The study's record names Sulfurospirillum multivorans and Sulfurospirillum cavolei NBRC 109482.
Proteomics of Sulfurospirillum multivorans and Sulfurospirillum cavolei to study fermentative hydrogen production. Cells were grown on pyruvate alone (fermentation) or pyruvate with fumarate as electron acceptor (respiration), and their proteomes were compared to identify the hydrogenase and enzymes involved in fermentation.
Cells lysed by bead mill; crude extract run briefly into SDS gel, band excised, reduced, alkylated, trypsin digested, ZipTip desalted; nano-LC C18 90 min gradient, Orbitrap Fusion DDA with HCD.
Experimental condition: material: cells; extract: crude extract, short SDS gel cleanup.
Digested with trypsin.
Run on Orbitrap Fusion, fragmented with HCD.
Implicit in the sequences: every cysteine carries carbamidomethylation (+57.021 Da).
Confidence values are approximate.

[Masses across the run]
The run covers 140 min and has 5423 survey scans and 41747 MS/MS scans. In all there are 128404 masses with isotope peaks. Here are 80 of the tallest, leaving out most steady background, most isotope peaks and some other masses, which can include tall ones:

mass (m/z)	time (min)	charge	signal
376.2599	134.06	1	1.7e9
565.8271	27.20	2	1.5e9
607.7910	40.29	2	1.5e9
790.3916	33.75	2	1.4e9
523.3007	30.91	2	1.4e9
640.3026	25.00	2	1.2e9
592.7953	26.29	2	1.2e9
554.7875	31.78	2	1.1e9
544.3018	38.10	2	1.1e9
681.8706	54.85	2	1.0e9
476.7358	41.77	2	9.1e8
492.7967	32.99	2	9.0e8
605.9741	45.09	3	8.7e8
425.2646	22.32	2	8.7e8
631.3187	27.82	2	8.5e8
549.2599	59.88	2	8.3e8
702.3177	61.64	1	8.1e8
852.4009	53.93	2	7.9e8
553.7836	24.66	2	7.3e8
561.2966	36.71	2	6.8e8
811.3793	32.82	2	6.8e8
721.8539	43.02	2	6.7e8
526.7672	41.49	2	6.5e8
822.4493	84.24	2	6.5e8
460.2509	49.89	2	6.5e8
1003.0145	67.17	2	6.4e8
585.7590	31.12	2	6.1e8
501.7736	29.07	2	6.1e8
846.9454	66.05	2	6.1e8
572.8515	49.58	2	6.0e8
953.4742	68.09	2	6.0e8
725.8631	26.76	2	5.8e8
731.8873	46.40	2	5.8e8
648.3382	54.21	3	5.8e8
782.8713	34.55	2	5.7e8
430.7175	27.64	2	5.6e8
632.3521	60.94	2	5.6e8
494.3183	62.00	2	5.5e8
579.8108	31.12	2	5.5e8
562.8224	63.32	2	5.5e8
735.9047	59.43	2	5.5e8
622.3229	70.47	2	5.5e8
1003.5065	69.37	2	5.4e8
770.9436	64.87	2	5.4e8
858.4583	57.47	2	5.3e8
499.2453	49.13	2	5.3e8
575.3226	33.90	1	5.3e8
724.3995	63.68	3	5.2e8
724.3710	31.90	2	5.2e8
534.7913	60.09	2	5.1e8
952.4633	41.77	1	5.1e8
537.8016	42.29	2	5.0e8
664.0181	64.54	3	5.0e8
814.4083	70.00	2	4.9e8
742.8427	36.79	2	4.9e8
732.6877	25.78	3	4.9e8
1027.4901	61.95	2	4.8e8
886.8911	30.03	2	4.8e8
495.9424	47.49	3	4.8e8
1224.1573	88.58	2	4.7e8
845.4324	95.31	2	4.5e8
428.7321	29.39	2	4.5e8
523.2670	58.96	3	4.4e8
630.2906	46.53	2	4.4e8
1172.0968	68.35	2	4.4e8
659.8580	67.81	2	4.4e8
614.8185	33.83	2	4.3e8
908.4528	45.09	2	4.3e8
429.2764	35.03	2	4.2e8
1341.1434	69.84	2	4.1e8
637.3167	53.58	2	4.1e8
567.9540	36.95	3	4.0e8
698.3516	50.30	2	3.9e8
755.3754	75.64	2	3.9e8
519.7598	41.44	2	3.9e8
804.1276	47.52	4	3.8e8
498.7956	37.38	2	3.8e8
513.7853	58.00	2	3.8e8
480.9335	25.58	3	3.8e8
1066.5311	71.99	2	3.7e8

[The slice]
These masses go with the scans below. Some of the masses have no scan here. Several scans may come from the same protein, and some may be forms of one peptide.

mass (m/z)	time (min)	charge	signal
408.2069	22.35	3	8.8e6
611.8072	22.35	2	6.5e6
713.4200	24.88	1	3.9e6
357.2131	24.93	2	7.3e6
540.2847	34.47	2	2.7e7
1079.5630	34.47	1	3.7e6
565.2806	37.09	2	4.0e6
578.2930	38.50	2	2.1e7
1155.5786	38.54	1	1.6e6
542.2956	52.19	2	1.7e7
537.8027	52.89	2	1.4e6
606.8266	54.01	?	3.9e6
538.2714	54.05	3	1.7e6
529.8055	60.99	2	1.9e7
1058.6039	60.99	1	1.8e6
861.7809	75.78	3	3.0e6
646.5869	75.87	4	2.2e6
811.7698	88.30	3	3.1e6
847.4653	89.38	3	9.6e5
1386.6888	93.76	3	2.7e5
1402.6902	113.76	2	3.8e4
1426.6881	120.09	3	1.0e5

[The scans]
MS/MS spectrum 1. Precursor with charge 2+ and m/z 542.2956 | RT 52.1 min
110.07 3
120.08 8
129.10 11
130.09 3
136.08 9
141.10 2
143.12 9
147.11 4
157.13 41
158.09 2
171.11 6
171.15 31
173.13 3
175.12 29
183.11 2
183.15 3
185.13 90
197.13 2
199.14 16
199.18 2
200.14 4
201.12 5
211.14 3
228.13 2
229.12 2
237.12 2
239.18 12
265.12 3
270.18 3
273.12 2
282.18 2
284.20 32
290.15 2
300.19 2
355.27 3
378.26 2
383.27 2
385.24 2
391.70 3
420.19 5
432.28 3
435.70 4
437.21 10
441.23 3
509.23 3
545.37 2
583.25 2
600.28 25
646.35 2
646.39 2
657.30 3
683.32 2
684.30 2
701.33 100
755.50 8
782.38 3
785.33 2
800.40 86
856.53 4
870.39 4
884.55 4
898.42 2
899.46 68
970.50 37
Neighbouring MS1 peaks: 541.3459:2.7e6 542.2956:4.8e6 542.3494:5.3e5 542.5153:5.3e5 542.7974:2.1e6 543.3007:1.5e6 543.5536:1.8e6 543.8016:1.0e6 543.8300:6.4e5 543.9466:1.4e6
Annotated peaks: 175.12 y1 +R, 290.15 y2 +D, 437.21 y3 +F, 600.28 y4 +Y, 701.33 y5 +T, 800.40 y6 +V, 899.46 y7 +V, 970.50 y8 +A, 185.13 b2 +IA, 284.20 b3 +V, 383.27 b4 +V, 158.09 y1-NH3, 273.12 y2-NH3, 420.19 y3-NH3, 583.25 y4-NH3, 683.32 y5-H2O, 684.30 y5-NH3, 782.38 y6-H2O, 391.70 y6-H2O++, 441.23 y7-H2O++, 157.13 a2, 355.27 a4, 143.12 AV-CO internal, 171.11 AV internal, 171.15 VV-CO internal, 173.13 VT-CO internal, 183.11 VT-H2O internal, 199.14 VV internal, 201.12 VT internal, 237.12 TY-CO internal, 265.12 TY internal, 270.18 AVV internal, 282.18 VVT-H2O internal, 300.19 VVT internal, 120.08 immonium F, 136.08 immonium Y
Proposed peptide: IAVVTYFDR
Conf.: secure, 99%
Other candidates: none found
Protein: 5-methyltetrahydropteroyltriglutamate--homocysteine S-methyltransferase (metE, A0AA86AMS5)

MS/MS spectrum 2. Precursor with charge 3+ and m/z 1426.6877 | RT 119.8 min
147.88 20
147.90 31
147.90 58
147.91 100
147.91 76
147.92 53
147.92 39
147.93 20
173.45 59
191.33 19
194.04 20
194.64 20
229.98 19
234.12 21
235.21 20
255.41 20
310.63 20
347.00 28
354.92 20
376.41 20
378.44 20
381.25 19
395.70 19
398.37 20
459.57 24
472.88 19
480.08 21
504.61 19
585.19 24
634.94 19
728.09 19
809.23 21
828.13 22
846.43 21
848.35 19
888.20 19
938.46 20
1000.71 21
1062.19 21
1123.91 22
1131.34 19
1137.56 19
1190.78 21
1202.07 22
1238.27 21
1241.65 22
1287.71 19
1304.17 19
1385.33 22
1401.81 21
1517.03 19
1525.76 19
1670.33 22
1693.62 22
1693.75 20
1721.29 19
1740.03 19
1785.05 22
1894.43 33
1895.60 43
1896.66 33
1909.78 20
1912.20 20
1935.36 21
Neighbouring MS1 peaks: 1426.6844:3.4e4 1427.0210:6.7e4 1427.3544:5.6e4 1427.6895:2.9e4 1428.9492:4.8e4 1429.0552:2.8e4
Annotated peaks: no assignments
Proposed peptide: unidentified

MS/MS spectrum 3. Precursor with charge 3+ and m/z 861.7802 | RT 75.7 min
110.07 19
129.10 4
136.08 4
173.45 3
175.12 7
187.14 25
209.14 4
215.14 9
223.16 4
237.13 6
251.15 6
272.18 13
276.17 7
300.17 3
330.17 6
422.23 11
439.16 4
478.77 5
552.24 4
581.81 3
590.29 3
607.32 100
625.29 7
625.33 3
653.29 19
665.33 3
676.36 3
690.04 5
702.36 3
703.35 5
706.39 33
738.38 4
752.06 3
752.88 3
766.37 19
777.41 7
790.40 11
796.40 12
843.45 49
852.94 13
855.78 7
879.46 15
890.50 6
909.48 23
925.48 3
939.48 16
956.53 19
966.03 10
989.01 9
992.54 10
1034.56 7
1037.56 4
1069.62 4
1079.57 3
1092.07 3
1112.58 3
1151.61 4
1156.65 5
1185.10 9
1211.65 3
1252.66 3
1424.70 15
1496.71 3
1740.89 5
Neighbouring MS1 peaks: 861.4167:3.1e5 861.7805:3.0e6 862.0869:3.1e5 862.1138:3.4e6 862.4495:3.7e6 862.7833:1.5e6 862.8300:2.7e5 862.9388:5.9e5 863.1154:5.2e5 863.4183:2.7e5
Annotated peaks: 175.12 y1 +R, 276.17 y2 +T, 607.32 y5 +PFS, 706.39 y6 +V, 843.45 y7 +H, 422.23 y7++, 956.53 y8 +L, 478.77 y8++, 1069.62 y9 +L, 1156.65 y10 +S, 702.36 y12++ +SC, 752.88 y13++ +T, 796.40 y14++ +S, 852.94 y15++ +L, 909.48 y16++ +I, 966.03 y17++ +I, 1034.56 y18++ +H, 1092.07 y19++ +D, 752.06 y20+++ +A, 1185.10 y21++ +D, 790.40 y21+++, 215.14 b2 +TI, 330.17 b3 +D, 653.29 b6 +ADH, 766.37 b7 +I, 879.46 b8 +I, 992.54 b9 +L, 1079.57 b10 +S, 1740.89 b16, 939.48 b17++ +H, 989.01 b18++ +V, 590.29 y5-NH3, 581.81 b11-H2O++, 625.33 b12-H2O++, 1496.71 b14-H2O, 187.14 a2, 625.29 a6, 738.38 a7, 855.78 p-H2O+++, 209.14 HV-CO internal, 223.16 HI-CO internal, 237.13 HV internal, 251.15 HI internal, 439.16 DADH internal, 110.07 immonium H
Proposed peptide: TIDADHIILSTSCSLLHVPFSTR
Conf.: secure, 99%
Other candidates: none found
Protein: 5-methyltetrahydropteroyltriglutamate--homocysteine S-methyltransferase (metE, A0AA86AMS5)

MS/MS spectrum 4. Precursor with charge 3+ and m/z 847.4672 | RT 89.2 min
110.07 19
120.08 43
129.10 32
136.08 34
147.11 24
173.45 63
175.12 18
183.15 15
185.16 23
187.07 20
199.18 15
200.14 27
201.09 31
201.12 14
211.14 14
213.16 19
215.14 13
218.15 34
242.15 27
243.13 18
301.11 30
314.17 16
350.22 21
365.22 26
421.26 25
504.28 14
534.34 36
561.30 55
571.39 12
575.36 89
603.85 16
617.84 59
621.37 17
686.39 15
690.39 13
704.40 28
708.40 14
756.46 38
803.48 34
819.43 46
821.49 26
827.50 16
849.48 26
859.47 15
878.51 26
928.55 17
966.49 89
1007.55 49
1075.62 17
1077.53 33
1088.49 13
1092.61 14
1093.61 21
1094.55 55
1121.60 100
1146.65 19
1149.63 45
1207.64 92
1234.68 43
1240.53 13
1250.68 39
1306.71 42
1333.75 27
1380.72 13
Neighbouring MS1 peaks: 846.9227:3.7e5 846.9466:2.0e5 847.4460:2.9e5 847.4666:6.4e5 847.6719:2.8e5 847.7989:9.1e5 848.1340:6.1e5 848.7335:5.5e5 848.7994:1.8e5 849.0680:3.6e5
Annotated peaks: 147.11 y1 +K, 218.15 y2 +A, 365.22 y3 +F, 575.36 y5 +PL, 704.40 y6 +E, 819.43 y7 +D, 966.49 y8 +F, 1094.55 y9 +Q, 1207.64 y10 +I, 1306.71 y11 +V, 213.16 b2 +VL, 350.22 b3 +H, 421.26 b4 +A, 534.34 b5 +I, 621.37 b6 +S, 708.40 b7 +S, 821.49 b8 +L, 878.51 b9 +G, 1007.55 b10 +E, 504.28 b10++, 1121.60 b11 +N, 561.30 b11++, 1234.68 b12 +I, 617.84 b12++, 1333.75 b13 +V, 129.10 y1-H2O, 200.14 y2-H2O, 201.12 y2-NH3, 686.39 y6-H2O, 1077.53 y9-NH3, 690.39 b7-H2O, 803.48 b8-H2O, 185.16 a2, 1093.61 a11, 183.15 PL-CO internal, 187.07 GE internal, 211.14 PL internal, 242.15 IQ internal, 301.11 GEN internal, 110.07 immonium H, 120.08 immonium F
Proposed peptide: VLHAISSLGENIVIQFDEPLFAK
Conf.: secure, 99%
Other candidates: none found
Protein: 5-methyltetrahydropteroyltriglutamate--homocysteine S-methyltransferase (metE, A0AA86AMS5)

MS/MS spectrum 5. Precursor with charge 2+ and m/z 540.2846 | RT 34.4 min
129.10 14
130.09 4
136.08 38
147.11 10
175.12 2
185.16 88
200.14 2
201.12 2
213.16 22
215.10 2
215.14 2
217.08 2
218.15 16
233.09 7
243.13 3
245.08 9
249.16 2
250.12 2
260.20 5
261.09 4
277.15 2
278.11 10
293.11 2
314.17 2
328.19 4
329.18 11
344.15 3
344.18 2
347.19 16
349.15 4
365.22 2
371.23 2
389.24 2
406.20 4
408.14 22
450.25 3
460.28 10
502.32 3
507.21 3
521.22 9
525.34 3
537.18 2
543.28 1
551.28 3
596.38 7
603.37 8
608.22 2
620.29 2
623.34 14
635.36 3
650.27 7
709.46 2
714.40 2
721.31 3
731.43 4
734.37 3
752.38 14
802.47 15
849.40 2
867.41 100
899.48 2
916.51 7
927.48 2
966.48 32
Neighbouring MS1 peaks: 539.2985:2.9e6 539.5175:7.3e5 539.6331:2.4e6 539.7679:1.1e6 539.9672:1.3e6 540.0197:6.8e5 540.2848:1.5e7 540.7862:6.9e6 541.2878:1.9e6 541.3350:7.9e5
Annotated peaks: 147.11 y1 +K, 218.15 y2 +A, 347.19 y3 +E, 460.28 y4 +I, 623.34 y5 +Y, 752.38 y6 +E, 867.41 y7 +D, 966.48 y8 +V, 213.16 b2 +IV, 328.19 b3 +D, 620.29 b5 +EY, 129.10 y1-H2O, 130.09 y1-NH3, 200.14 y2-H2O, 201.12 y2-NH3, 329.18 y3-H2O, 734.37 y6-H2O, 849.40 y7-H2O, 185.16 a2, 215.10 VD internal, 215.14 IE-CO internal, 217.08 DE-CO internal, 243.13 IE internal, 245.08 DE internal, 249.16 YI-CO internal, 277.15 YI internal, 293.11 EY internal, 314.17 IEA internal, 344.15 VDE internal, 406.20 EYI internal, 408.14 DEY internal, 507.21 VDEY internal, 521.22 DEYI internal, 136.08 immonium Y
Proposed peptide: IVDEYIEAK
Conf.: secure, 99%
Other candidates: none found
Protein: 5-methyltetrahydropteroyltriglutamate--homocysteine S-methyltransferase (metE, A0AA86AMS5)
Likely also present: KPVTVAINNQGEFAK, 3+, precursor 539.30. Ions: 365.22 y3, 525.34 b5, 551.28 y5, 596.38 b6, 709.46 b7

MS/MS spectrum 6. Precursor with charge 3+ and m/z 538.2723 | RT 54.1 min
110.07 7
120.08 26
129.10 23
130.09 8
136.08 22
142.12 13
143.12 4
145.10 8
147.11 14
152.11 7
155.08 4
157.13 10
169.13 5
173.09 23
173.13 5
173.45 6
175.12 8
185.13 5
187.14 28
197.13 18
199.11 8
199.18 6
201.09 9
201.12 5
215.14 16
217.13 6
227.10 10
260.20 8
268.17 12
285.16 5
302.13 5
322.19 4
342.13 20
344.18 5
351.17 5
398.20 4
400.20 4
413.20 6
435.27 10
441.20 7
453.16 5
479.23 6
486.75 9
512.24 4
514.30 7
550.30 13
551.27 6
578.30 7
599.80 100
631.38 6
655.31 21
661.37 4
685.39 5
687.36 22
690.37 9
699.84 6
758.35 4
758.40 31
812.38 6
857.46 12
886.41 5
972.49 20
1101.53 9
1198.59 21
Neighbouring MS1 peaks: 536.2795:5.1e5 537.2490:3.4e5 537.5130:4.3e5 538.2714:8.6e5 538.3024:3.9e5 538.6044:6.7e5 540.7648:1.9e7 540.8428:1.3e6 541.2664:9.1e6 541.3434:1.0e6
Annotated peaks: 175.12 y1 +R, 322.19 y2 +F, 435.27 y3 +I, 550.30 y4 +D, 687.36 y5 +H, 344.18 y5++, 758.40 y6 +A, 857.46 y7 +V, 972.49 y8 +D, 486.75 y8++, 1101.53 y9 +E, 551.27 y9++, 1198.59 y10 +P, 599.80 y10++, 699.84 y12++ +AE, 215.14 b2 +LT, 655.31 y11-H2O++, 197.13 b2-H2O, 268.17 b3-H2O, 187.14 a2, 145.10 TA-CO internal, 155.08 TA-H2O internal, 173.09 TA internal, 199.11 EP-CO internal, 201.09 AE internal, 227.10 EP internal, 302.13 TAE internal, 342.13 PED internal, 441.20 PEDV internal, 512.24 PEDVA internal, 110.07 immonium H, 120.08 immonium F
Proposed peptide: LTAEPEDVAHDIFR
Conf.: secure, 99%
Other candidates: none found
Protein: Short-chain dehydrogenase (SMUL_2537, A0AA86AQD2)
Likely also present: KFGFYDQFVQGM(ox)K, 3+, precursor 537.59. Ions: 147.11 y1, 351.17 y3, 479.23 y4, 578.30 y5, 758.35 b6, 886.41 b7

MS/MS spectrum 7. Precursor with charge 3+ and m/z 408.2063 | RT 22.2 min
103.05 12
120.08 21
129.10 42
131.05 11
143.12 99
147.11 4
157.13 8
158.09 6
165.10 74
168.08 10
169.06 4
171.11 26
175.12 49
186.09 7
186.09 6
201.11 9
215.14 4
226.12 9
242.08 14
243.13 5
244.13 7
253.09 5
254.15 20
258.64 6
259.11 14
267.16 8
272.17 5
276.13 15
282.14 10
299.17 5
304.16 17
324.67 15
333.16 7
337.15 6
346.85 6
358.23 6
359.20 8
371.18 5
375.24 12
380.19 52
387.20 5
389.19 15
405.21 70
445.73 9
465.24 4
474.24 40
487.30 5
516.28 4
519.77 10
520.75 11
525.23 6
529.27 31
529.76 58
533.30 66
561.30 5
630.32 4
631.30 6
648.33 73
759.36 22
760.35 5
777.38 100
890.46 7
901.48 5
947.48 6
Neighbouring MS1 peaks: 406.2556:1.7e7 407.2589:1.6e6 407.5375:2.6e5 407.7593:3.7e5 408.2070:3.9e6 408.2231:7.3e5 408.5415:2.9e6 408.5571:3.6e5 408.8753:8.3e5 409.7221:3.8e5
Annotated peaks: 175.12 y1 +R, 304.16 y2 +E, 405.21 y3 +T, 533.30 y4 +K, 267.16 y4++, 648.33 y5 +D, 324.67 y5++, 777.38 y6 +E, 389.19 y6++, 890.46 y7 +I, 445.73 y7++, 947.48 y8 +G, 474.24 y8++, 276.13 b2 +FQ, 333.16 b3 +G, 158.09 y1-NH3, 387.20 y3-H2O, 516.28 y4-NH3, 258.64 y4-NH3++, 630.32 y5-H2O, 631.30 y5-NH3, 759.36 y6-H2O, 760.35 y6-NH3, 380.19 y6-H2O++, 465.24 y8-H2O++, 529.27 y9-H2O++, 529.76 y9-NH3++, 259.11 b2-NH3, 143.12 GI-CO internal, 171.11 GI internal, 186.09 QG internal, 215.14 IE-CO internal, 243.13 IE internal, 244.13 DK internal, 299.17 QGI internal, 120.08 immonium F
Proposed peptide: FQGIEDKTER
Conf.: secure, 99%
Other candidates: none found
Protein: 5-methyltetrahydropteroyltriglutamate--homocysteine S-methyltransferase (metE, A0AA86AMS5)

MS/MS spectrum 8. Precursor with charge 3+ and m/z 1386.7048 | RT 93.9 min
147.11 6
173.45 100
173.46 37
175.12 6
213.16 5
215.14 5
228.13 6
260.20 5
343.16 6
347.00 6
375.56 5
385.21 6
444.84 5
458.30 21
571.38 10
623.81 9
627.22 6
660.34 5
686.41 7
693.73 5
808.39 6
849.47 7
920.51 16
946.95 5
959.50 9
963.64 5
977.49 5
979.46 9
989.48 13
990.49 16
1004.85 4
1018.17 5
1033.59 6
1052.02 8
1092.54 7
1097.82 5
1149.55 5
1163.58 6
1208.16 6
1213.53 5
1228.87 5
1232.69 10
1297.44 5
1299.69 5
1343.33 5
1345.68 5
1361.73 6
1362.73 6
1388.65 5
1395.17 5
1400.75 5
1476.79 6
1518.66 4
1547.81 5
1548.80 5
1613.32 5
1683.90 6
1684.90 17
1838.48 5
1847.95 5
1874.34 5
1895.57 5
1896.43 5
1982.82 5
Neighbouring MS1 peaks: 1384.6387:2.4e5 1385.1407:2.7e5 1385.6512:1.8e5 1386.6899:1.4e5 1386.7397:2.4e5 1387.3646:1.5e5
Annotated peaks: no assignments
Proposed peptide: not identified

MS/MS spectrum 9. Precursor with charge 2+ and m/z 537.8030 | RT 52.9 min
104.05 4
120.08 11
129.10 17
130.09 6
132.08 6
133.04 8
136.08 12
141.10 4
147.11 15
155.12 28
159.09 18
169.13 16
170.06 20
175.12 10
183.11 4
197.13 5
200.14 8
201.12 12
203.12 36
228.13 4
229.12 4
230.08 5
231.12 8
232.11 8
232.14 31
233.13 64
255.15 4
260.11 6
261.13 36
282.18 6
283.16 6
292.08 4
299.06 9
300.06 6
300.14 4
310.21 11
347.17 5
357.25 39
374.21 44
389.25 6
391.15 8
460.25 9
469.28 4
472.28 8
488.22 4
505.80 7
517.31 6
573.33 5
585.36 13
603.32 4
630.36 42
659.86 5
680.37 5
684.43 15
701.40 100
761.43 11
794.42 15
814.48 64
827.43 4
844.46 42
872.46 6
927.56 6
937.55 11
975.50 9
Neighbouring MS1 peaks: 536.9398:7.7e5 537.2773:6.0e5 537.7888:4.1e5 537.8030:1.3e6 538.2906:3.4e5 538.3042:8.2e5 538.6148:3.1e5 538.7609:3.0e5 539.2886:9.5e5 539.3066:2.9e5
Annotated peaks: 175.12 y1 +R, 232.14 y2 +G, 347.17 y3 +D, 460.25 y4 +I, 573.33 y5 +L, 630.36 y6 +G, 701.40 y7 +A, 814.48 y8 +I, 927.56 y9 +L, 261.13 b2 +M(ox)L, 374.21 b3 +I, 197.13 b2-CH4SO, 310.21 b3-CH4SO, 233.13 a2, 505.80 p-CH4SO++, 201.12 ID-CO internal, 229.12 ID internal, 104.05 immonium M
Proposed peptide: M(ox)LIAGLIDGR
Conf.: secure, 99%
Other candidates: none found
Protein: 5-methyltetrahydropteroyltriglutamate--homocysteine S-methyltransferase (metE, A0AA86AMS5)

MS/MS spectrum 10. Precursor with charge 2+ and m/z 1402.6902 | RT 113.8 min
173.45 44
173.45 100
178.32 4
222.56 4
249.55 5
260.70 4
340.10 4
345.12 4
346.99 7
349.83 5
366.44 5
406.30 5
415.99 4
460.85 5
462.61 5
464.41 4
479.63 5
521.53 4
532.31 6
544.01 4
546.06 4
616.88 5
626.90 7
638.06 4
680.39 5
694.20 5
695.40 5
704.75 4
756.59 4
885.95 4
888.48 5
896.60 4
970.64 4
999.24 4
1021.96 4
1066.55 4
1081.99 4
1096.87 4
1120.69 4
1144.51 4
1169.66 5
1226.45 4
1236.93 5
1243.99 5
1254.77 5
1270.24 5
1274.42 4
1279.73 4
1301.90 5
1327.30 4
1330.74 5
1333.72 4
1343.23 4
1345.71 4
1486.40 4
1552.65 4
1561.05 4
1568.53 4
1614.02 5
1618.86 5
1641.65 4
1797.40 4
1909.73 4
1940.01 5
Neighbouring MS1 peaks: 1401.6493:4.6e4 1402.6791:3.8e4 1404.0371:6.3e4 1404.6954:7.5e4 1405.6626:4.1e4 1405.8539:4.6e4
Annotated peaks: no assignments
Proposed peptide: none found

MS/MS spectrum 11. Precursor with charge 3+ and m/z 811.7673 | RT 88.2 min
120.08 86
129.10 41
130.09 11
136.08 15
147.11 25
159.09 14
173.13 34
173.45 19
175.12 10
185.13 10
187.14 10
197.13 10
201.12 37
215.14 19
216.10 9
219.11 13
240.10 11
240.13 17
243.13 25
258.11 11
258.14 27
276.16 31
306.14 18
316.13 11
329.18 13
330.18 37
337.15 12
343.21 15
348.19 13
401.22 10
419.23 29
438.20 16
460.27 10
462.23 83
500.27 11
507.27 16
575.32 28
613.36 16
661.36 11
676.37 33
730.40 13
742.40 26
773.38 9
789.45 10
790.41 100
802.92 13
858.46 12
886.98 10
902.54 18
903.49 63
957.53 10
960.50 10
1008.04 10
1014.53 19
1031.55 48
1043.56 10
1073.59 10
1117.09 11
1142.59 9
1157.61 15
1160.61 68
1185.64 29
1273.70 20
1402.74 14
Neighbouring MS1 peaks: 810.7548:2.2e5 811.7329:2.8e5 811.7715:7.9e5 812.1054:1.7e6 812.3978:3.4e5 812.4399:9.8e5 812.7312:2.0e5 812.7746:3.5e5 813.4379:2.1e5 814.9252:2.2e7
Annotated peaks: 147.11 y1 +K, 276.16 y2 +E, 462.23 y3 +W, 575.32 y4 +L, 676.37 y5 +T, 790.41 y6 +N, 903.49 y7 +I, 1031.55 y8 +Q, 886.98 y14++, 1008.04 y16++ +LE, 1043.56 y17++ +A, 1117.09 y18++ +F, 201.12 b2 +LS, 348.19 b3 +F, 419.23 b4 +A, 661.36 b6 +LE, 789.45 b7 +K, 902.54 b8 +L, 1160.61 b10 +EE, 1273.70 b11 +L, 1402.74 b12 +E, 129.10 y1-H2O, 130.09 y1-NH3, 258.14 y2-H2O, 773.38 y6-NH3, 1014.53 y8-NH3, 507.27 y8-H2O++, 1142.59 y9-H2O, 330.18 b3-H2O, 401.22 b4-H2O, 173.13 a2, 185.13 AL internal, 187.14 TL-CO internal, 197.13 TL-H2O internal, 215.14 TL internal, 216.10 NT internal, 219.11 FA internal, 240.10 EQ-H2O internal, 243.13 LE internal, 258.11 EQ internal, 306.14 SFA internal, 316.13 WE internal, 329.18 INT internal, 500.27 EKLE internal, 120.08 immonium F, 159.09 immonium W
Proposed peptide: LSFALEKLEELEQINTLWEK
Conf.: secure, 99%
Other candidates: none found
Protein: 5-methyltetrahydropteroyltriglutamate--homocysteine S-methyltransferase (metE, A0AA86AMS5)

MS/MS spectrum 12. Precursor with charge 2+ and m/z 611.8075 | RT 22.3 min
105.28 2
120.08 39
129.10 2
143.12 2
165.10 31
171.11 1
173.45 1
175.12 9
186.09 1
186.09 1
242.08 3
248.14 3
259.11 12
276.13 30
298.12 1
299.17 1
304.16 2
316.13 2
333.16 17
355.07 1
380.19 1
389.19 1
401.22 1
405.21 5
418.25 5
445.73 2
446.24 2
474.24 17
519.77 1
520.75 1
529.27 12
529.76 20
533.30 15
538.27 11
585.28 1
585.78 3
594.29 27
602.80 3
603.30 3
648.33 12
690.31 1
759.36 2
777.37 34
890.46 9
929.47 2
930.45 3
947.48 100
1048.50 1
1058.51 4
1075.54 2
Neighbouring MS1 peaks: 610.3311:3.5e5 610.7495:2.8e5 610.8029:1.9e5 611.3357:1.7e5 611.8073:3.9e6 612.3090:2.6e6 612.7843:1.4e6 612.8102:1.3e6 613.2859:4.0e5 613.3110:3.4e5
The same neutral mass as scan 7, at another charge and at about the same time. Shared peaks include scan 7's y4, y5, y6, y6++, y7, y7++, y8 and y8++.
Annotated peaks: 175.12 y1 +R, 304.16 y2 +E, 405.21 y3 +T, 533.30 y4 +K, 648.33 y5 +D, 777.37 y6 +E, 389.19 y6++, 890.46 y7 +I, 445.73 y7++, 947.48 y8 +G, 474.24 y8++, 1075.54 y9 +Q, 538.27 y9++, 276.13 b2 +FQ, 333.16 b3 +G, 446.24 b4 +I, 690.31 b6 +ED, 1048.50 b9 +KTE, 759.36 y6-H2O, 380.19 y6-H2O++, 929.47 y8-H2O, 930.45 y8-NH3, 1058.51 y9-NH3, 529.27 y9-H2O++, 529.76 y9-NH3++, 259.11 b2-NH3, 316.13 b3-NH3, 248.14 a2, 418.25 a4, 602.80 p-H2O++, 603.30 p-NH3++, 143.12 GI-CO internal, 171.11 GI internal, 186.09 QG internal, 299.17 QGI internal, 120.08 immonium F
Proposed peptide: FQGIEDKTER
Conf.: secure, 99%
Other candidates: none found
Protein: 5-methyltetrahydropteroyltriglutamate--homocysteine S-methyltransferase (metE, A0AA86AMS5)

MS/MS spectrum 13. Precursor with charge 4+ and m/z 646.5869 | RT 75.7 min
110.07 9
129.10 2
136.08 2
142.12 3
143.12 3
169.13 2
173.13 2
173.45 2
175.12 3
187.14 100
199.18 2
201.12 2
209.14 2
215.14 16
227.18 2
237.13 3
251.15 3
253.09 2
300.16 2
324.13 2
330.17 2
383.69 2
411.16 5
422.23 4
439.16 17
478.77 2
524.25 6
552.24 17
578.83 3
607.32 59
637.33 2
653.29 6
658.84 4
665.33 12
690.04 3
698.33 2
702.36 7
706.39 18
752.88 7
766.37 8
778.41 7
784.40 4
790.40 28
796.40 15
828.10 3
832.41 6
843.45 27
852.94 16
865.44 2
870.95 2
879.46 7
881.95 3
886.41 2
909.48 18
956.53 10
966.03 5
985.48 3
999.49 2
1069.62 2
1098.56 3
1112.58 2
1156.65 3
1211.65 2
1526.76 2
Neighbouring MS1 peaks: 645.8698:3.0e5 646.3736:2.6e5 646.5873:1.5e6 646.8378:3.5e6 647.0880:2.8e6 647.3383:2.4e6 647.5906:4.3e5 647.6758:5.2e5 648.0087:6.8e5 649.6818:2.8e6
The same neutral mass as scan 3, in a different charge state and at about the same time. Shared peaks include that scan's y10, y12++, y13++, y14++, y15++, y16++, y17++ and y21+++.
Annotated peaks: 175.12 y1 +R, 607.32 y5, 706.39 y6 +V, 843.45 y7 +H, 422.23 y7++, 956.53 y8 +L, 478.77 y8++, 1069.62 y9 +L, 1156.65 y10 +S, 578.83 y10++, 658.84 y11++ +C, 702.36 y12++ +S, 752.88 y13++ +T, 796.40 y14++ +S, 852.94 y15++ +L, 909.48 y16++ +I, 966.03 y17++ +I, 690.04 y18+++ +H, 790.40 y21+++ +DAD, 828.10 y22+++ +I, 215.14 b2 +TI, 330.17 b3 +D, 653.29 b6 +ADH, 766.37 b7 +I, 383.69 b7++, 879.46 b8 +I, 870.95 b16++, 187.14 a2, 173.13 LS-CO internal, 199.18 II-CO internal, 201.12 LS internal, 209.14 HV-CO internal, 227.18 II internal, 237.13 HV internal, 251.15 HI internal, 253.09 DH internal, 300.16 IDA internal, 324.13 ADH internal, 439.16 DADH internal, 110.07 immonium H
Proposed peptide: TIDADHIILSTSCSLLHVPFSTR
Conf.: secure, 99%
Other candidates: none found
Protein: 5-methyltetrahydropteroyltriglutamate--homocysteine S-methyltransferase (metE, A0AA86AMS5)

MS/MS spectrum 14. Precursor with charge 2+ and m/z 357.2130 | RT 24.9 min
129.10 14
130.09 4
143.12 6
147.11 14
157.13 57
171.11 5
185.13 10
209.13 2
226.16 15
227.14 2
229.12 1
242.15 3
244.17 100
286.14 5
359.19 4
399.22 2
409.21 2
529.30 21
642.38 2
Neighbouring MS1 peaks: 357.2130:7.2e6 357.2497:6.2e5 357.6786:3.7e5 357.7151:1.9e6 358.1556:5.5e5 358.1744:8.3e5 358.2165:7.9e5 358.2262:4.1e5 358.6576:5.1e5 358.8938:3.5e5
Annotated peaks: 147.11 y1 +K, 244.17 y2 +P, 359.19 y3 +D, 529.30 y5 +GI, 642.38 y6 +L, 185.13 b2 +AL, 242.15 b3 +G, 129.10 y1-H2O, 130.09 y1-NH3, 226.16 y2-H2O, 227.14 y2-NH3, 157.13 a2, 143.12 LG-CO internal, 171.11 LG internal, 229.12 ID internal, 286.14 GID internal, 399.22 LGID internal
Proposed peptide: ALGIDPK
Conf.: secure, 99%
Other candidates: none found
Protein: 5-methyltetrahydropteroyltriglutamate--homocysteine S-methyltransferase (metE, A0AA86AMS5)

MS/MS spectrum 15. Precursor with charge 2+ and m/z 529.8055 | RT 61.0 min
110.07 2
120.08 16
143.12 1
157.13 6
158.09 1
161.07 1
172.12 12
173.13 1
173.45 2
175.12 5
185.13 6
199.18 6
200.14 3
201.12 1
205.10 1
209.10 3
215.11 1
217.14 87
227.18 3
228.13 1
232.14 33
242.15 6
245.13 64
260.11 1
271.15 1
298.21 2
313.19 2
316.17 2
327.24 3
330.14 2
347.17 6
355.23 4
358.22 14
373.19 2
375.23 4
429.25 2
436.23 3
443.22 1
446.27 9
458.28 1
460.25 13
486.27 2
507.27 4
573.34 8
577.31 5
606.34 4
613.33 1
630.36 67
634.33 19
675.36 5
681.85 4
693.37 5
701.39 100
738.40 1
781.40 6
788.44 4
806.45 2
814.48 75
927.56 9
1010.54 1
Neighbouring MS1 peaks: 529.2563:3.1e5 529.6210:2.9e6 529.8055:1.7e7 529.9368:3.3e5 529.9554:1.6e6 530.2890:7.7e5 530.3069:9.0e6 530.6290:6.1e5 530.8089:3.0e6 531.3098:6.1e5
Relative to scan 9, this peptide measures about 15.99 Da lighter. Recurring here: that scan's y2, y3, y4, y5, y6, y7, y8 and y9. Shifted by that mass: scan 9's b2 to 245.13, b3 to 358.22.
Annotated peaks: 175.12 y1 +R, 232.14 y2 +G, 347.17 y3 +D, 460.25 y4 +I, 573.34 y5 +L, 630.36 y6 +G, 701.39 y7 +A, 814.48 y8 +I, 927.56 y9 +L, 245.13 b2 +ML, 358.22 b3 +I, 429.25 b4 +A, 486.27 b5 +G, 158.09 y1-NH3, 215.11 y2-NH3, 330.14 y3-NH3, 443.22 y4-NH3, 613.33 y6-NH3, 217.14 a2, 458.28 a5, 157.13 IA-CO internal, 185.13 IA internal, 199.18 LI-CO internal, 227.18 LI internal, 242.15 IAG internal, 298.21 LIA internal, 355.23 LIAG internal
Proposed peptide: MLIAGLIDGR
Conf.: secure, 99%
Other candidates: none found
Protein: 5-methyltetrahydropteroyltriglutamate--homocysteine S-methyltransferase (metE, A0AA86AMS5)
Likely also present: NIAHAVSLFGMATVR, 3+, precursor 529.62. Ions: 228.13 b2, 375.23 y3, 436.23 b4, 446.27 y4, 507.27 b5, 577.31 y5, 606.34 b6, 634.33 y6, 693.37 b7, 781.40 y7, 806.45 b8, 1010.54 b10

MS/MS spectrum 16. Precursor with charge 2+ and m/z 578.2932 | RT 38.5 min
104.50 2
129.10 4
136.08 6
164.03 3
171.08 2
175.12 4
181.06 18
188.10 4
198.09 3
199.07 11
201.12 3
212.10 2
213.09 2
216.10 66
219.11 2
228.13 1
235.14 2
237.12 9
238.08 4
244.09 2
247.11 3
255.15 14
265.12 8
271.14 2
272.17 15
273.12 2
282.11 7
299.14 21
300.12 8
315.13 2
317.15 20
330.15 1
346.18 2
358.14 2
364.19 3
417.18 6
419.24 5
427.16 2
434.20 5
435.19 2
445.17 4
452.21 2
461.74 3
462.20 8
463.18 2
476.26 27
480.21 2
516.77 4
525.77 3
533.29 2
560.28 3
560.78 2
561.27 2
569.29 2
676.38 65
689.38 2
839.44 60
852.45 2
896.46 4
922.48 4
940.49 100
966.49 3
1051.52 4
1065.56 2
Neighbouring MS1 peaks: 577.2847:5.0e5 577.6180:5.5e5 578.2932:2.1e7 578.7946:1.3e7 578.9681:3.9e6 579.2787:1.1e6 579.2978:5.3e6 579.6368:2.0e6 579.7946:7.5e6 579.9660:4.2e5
Annotated peaks: 175.12 y1 +R, 272.17 y2 +P, 419.24 y3 +F, 476.26 y4 +G, 676.38 y6 +VT, 839.44 y7 +Y, 940.49 y8 +T, 216.10 b2 +SQ, 317.15 b3 +T, 480.21 b4 +Y, 255.15 y2-NH3, 560.28 y5-NH3, 922.48 y8-H2O, 461.74 y8-H2O++, 1051.52 y9-NH3, 525.77 y9-H2O++, 198.09 b2-H2O, 199.07 b2-NH3, 299.14 b3-H2O, 300.12 b3-NH3, 462.20 b4-H2O, 463.18 b4-NH3, 561.27 b5-H2O, 188.10 a2, 452.21 a4, 569.29 p-H2O++, 201.12 VT internal, 237.12 TY-CO internal, 247.11 TY-H2O internal, 265.12 TY internal, 346.18 TYV-H2O internal, 364.19 TYV internal, 136.08 immonium Y
Proposed peptide: SQTYVTGFPR
Conf.: secure, 99%
Other candidates: none found
Protein: 5-methyltetrahydropteroyltriglutamate--homocysteine S-methyltransferase (metE, A0AA86AMS5)

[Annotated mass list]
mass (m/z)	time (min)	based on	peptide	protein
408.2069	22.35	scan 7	FQGIEDKTER	metE
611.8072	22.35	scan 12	FQGIEDKTER	metE
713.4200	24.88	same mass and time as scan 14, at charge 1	ALGIDPK	metE
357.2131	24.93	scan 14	ALGIDPK	metE
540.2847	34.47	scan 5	IVDEYIEAK	metE
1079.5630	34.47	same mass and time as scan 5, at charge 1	IVDEYIEAK	metE
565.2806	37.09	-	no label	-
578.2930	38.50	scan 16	SQTYVTGFPR	metE
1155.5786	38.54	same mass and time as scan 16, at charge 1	SQTYVTGFPR	metE
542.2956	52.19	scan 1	IAVVTYFDR	metE
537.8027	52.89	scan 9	M(ox)LIAGLIDGR	metE
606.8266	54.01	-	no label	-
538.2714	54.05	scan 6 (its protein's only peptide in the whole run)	LTAEPEDVAHDIFR	Short-chain dehydrogenase (A0AA86AQD2) (rests on one peptide)
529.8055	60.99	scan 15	MLIAGLIDGR	metE
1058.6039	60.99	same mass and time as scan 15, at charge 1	MLIAGLIDGR	metE
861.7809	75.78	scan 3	TIDADHIILSTSCSLLHVPFSTR	metE
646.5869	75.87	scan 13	TIDADHIILSTSCSLLHVPFSTR	metE
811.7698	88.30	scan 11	LSFALEKLEELEQINTLWEK	metE
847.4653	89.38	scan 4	VLHAISSLGENIVIQFDEPLFAK	metE
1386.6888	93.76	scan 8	no label	-
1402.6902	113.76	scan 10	no label	-
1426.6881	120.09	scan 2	no label	-

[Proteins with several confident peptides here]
- Scans 1, 3, 4, 5, 7, 9, 11, 12, 13, 14, 15 and 16: 9 peptides of 5-methyltetrahydropteroyltriglutamate--homocysteine S-methyltransferase (metE, A0AA86AMS5). These scans cover residues 2-11, 83-92, 136-151, 186-208, 234-242, 279-288, 308-330 and 343-362 of its 731 residues.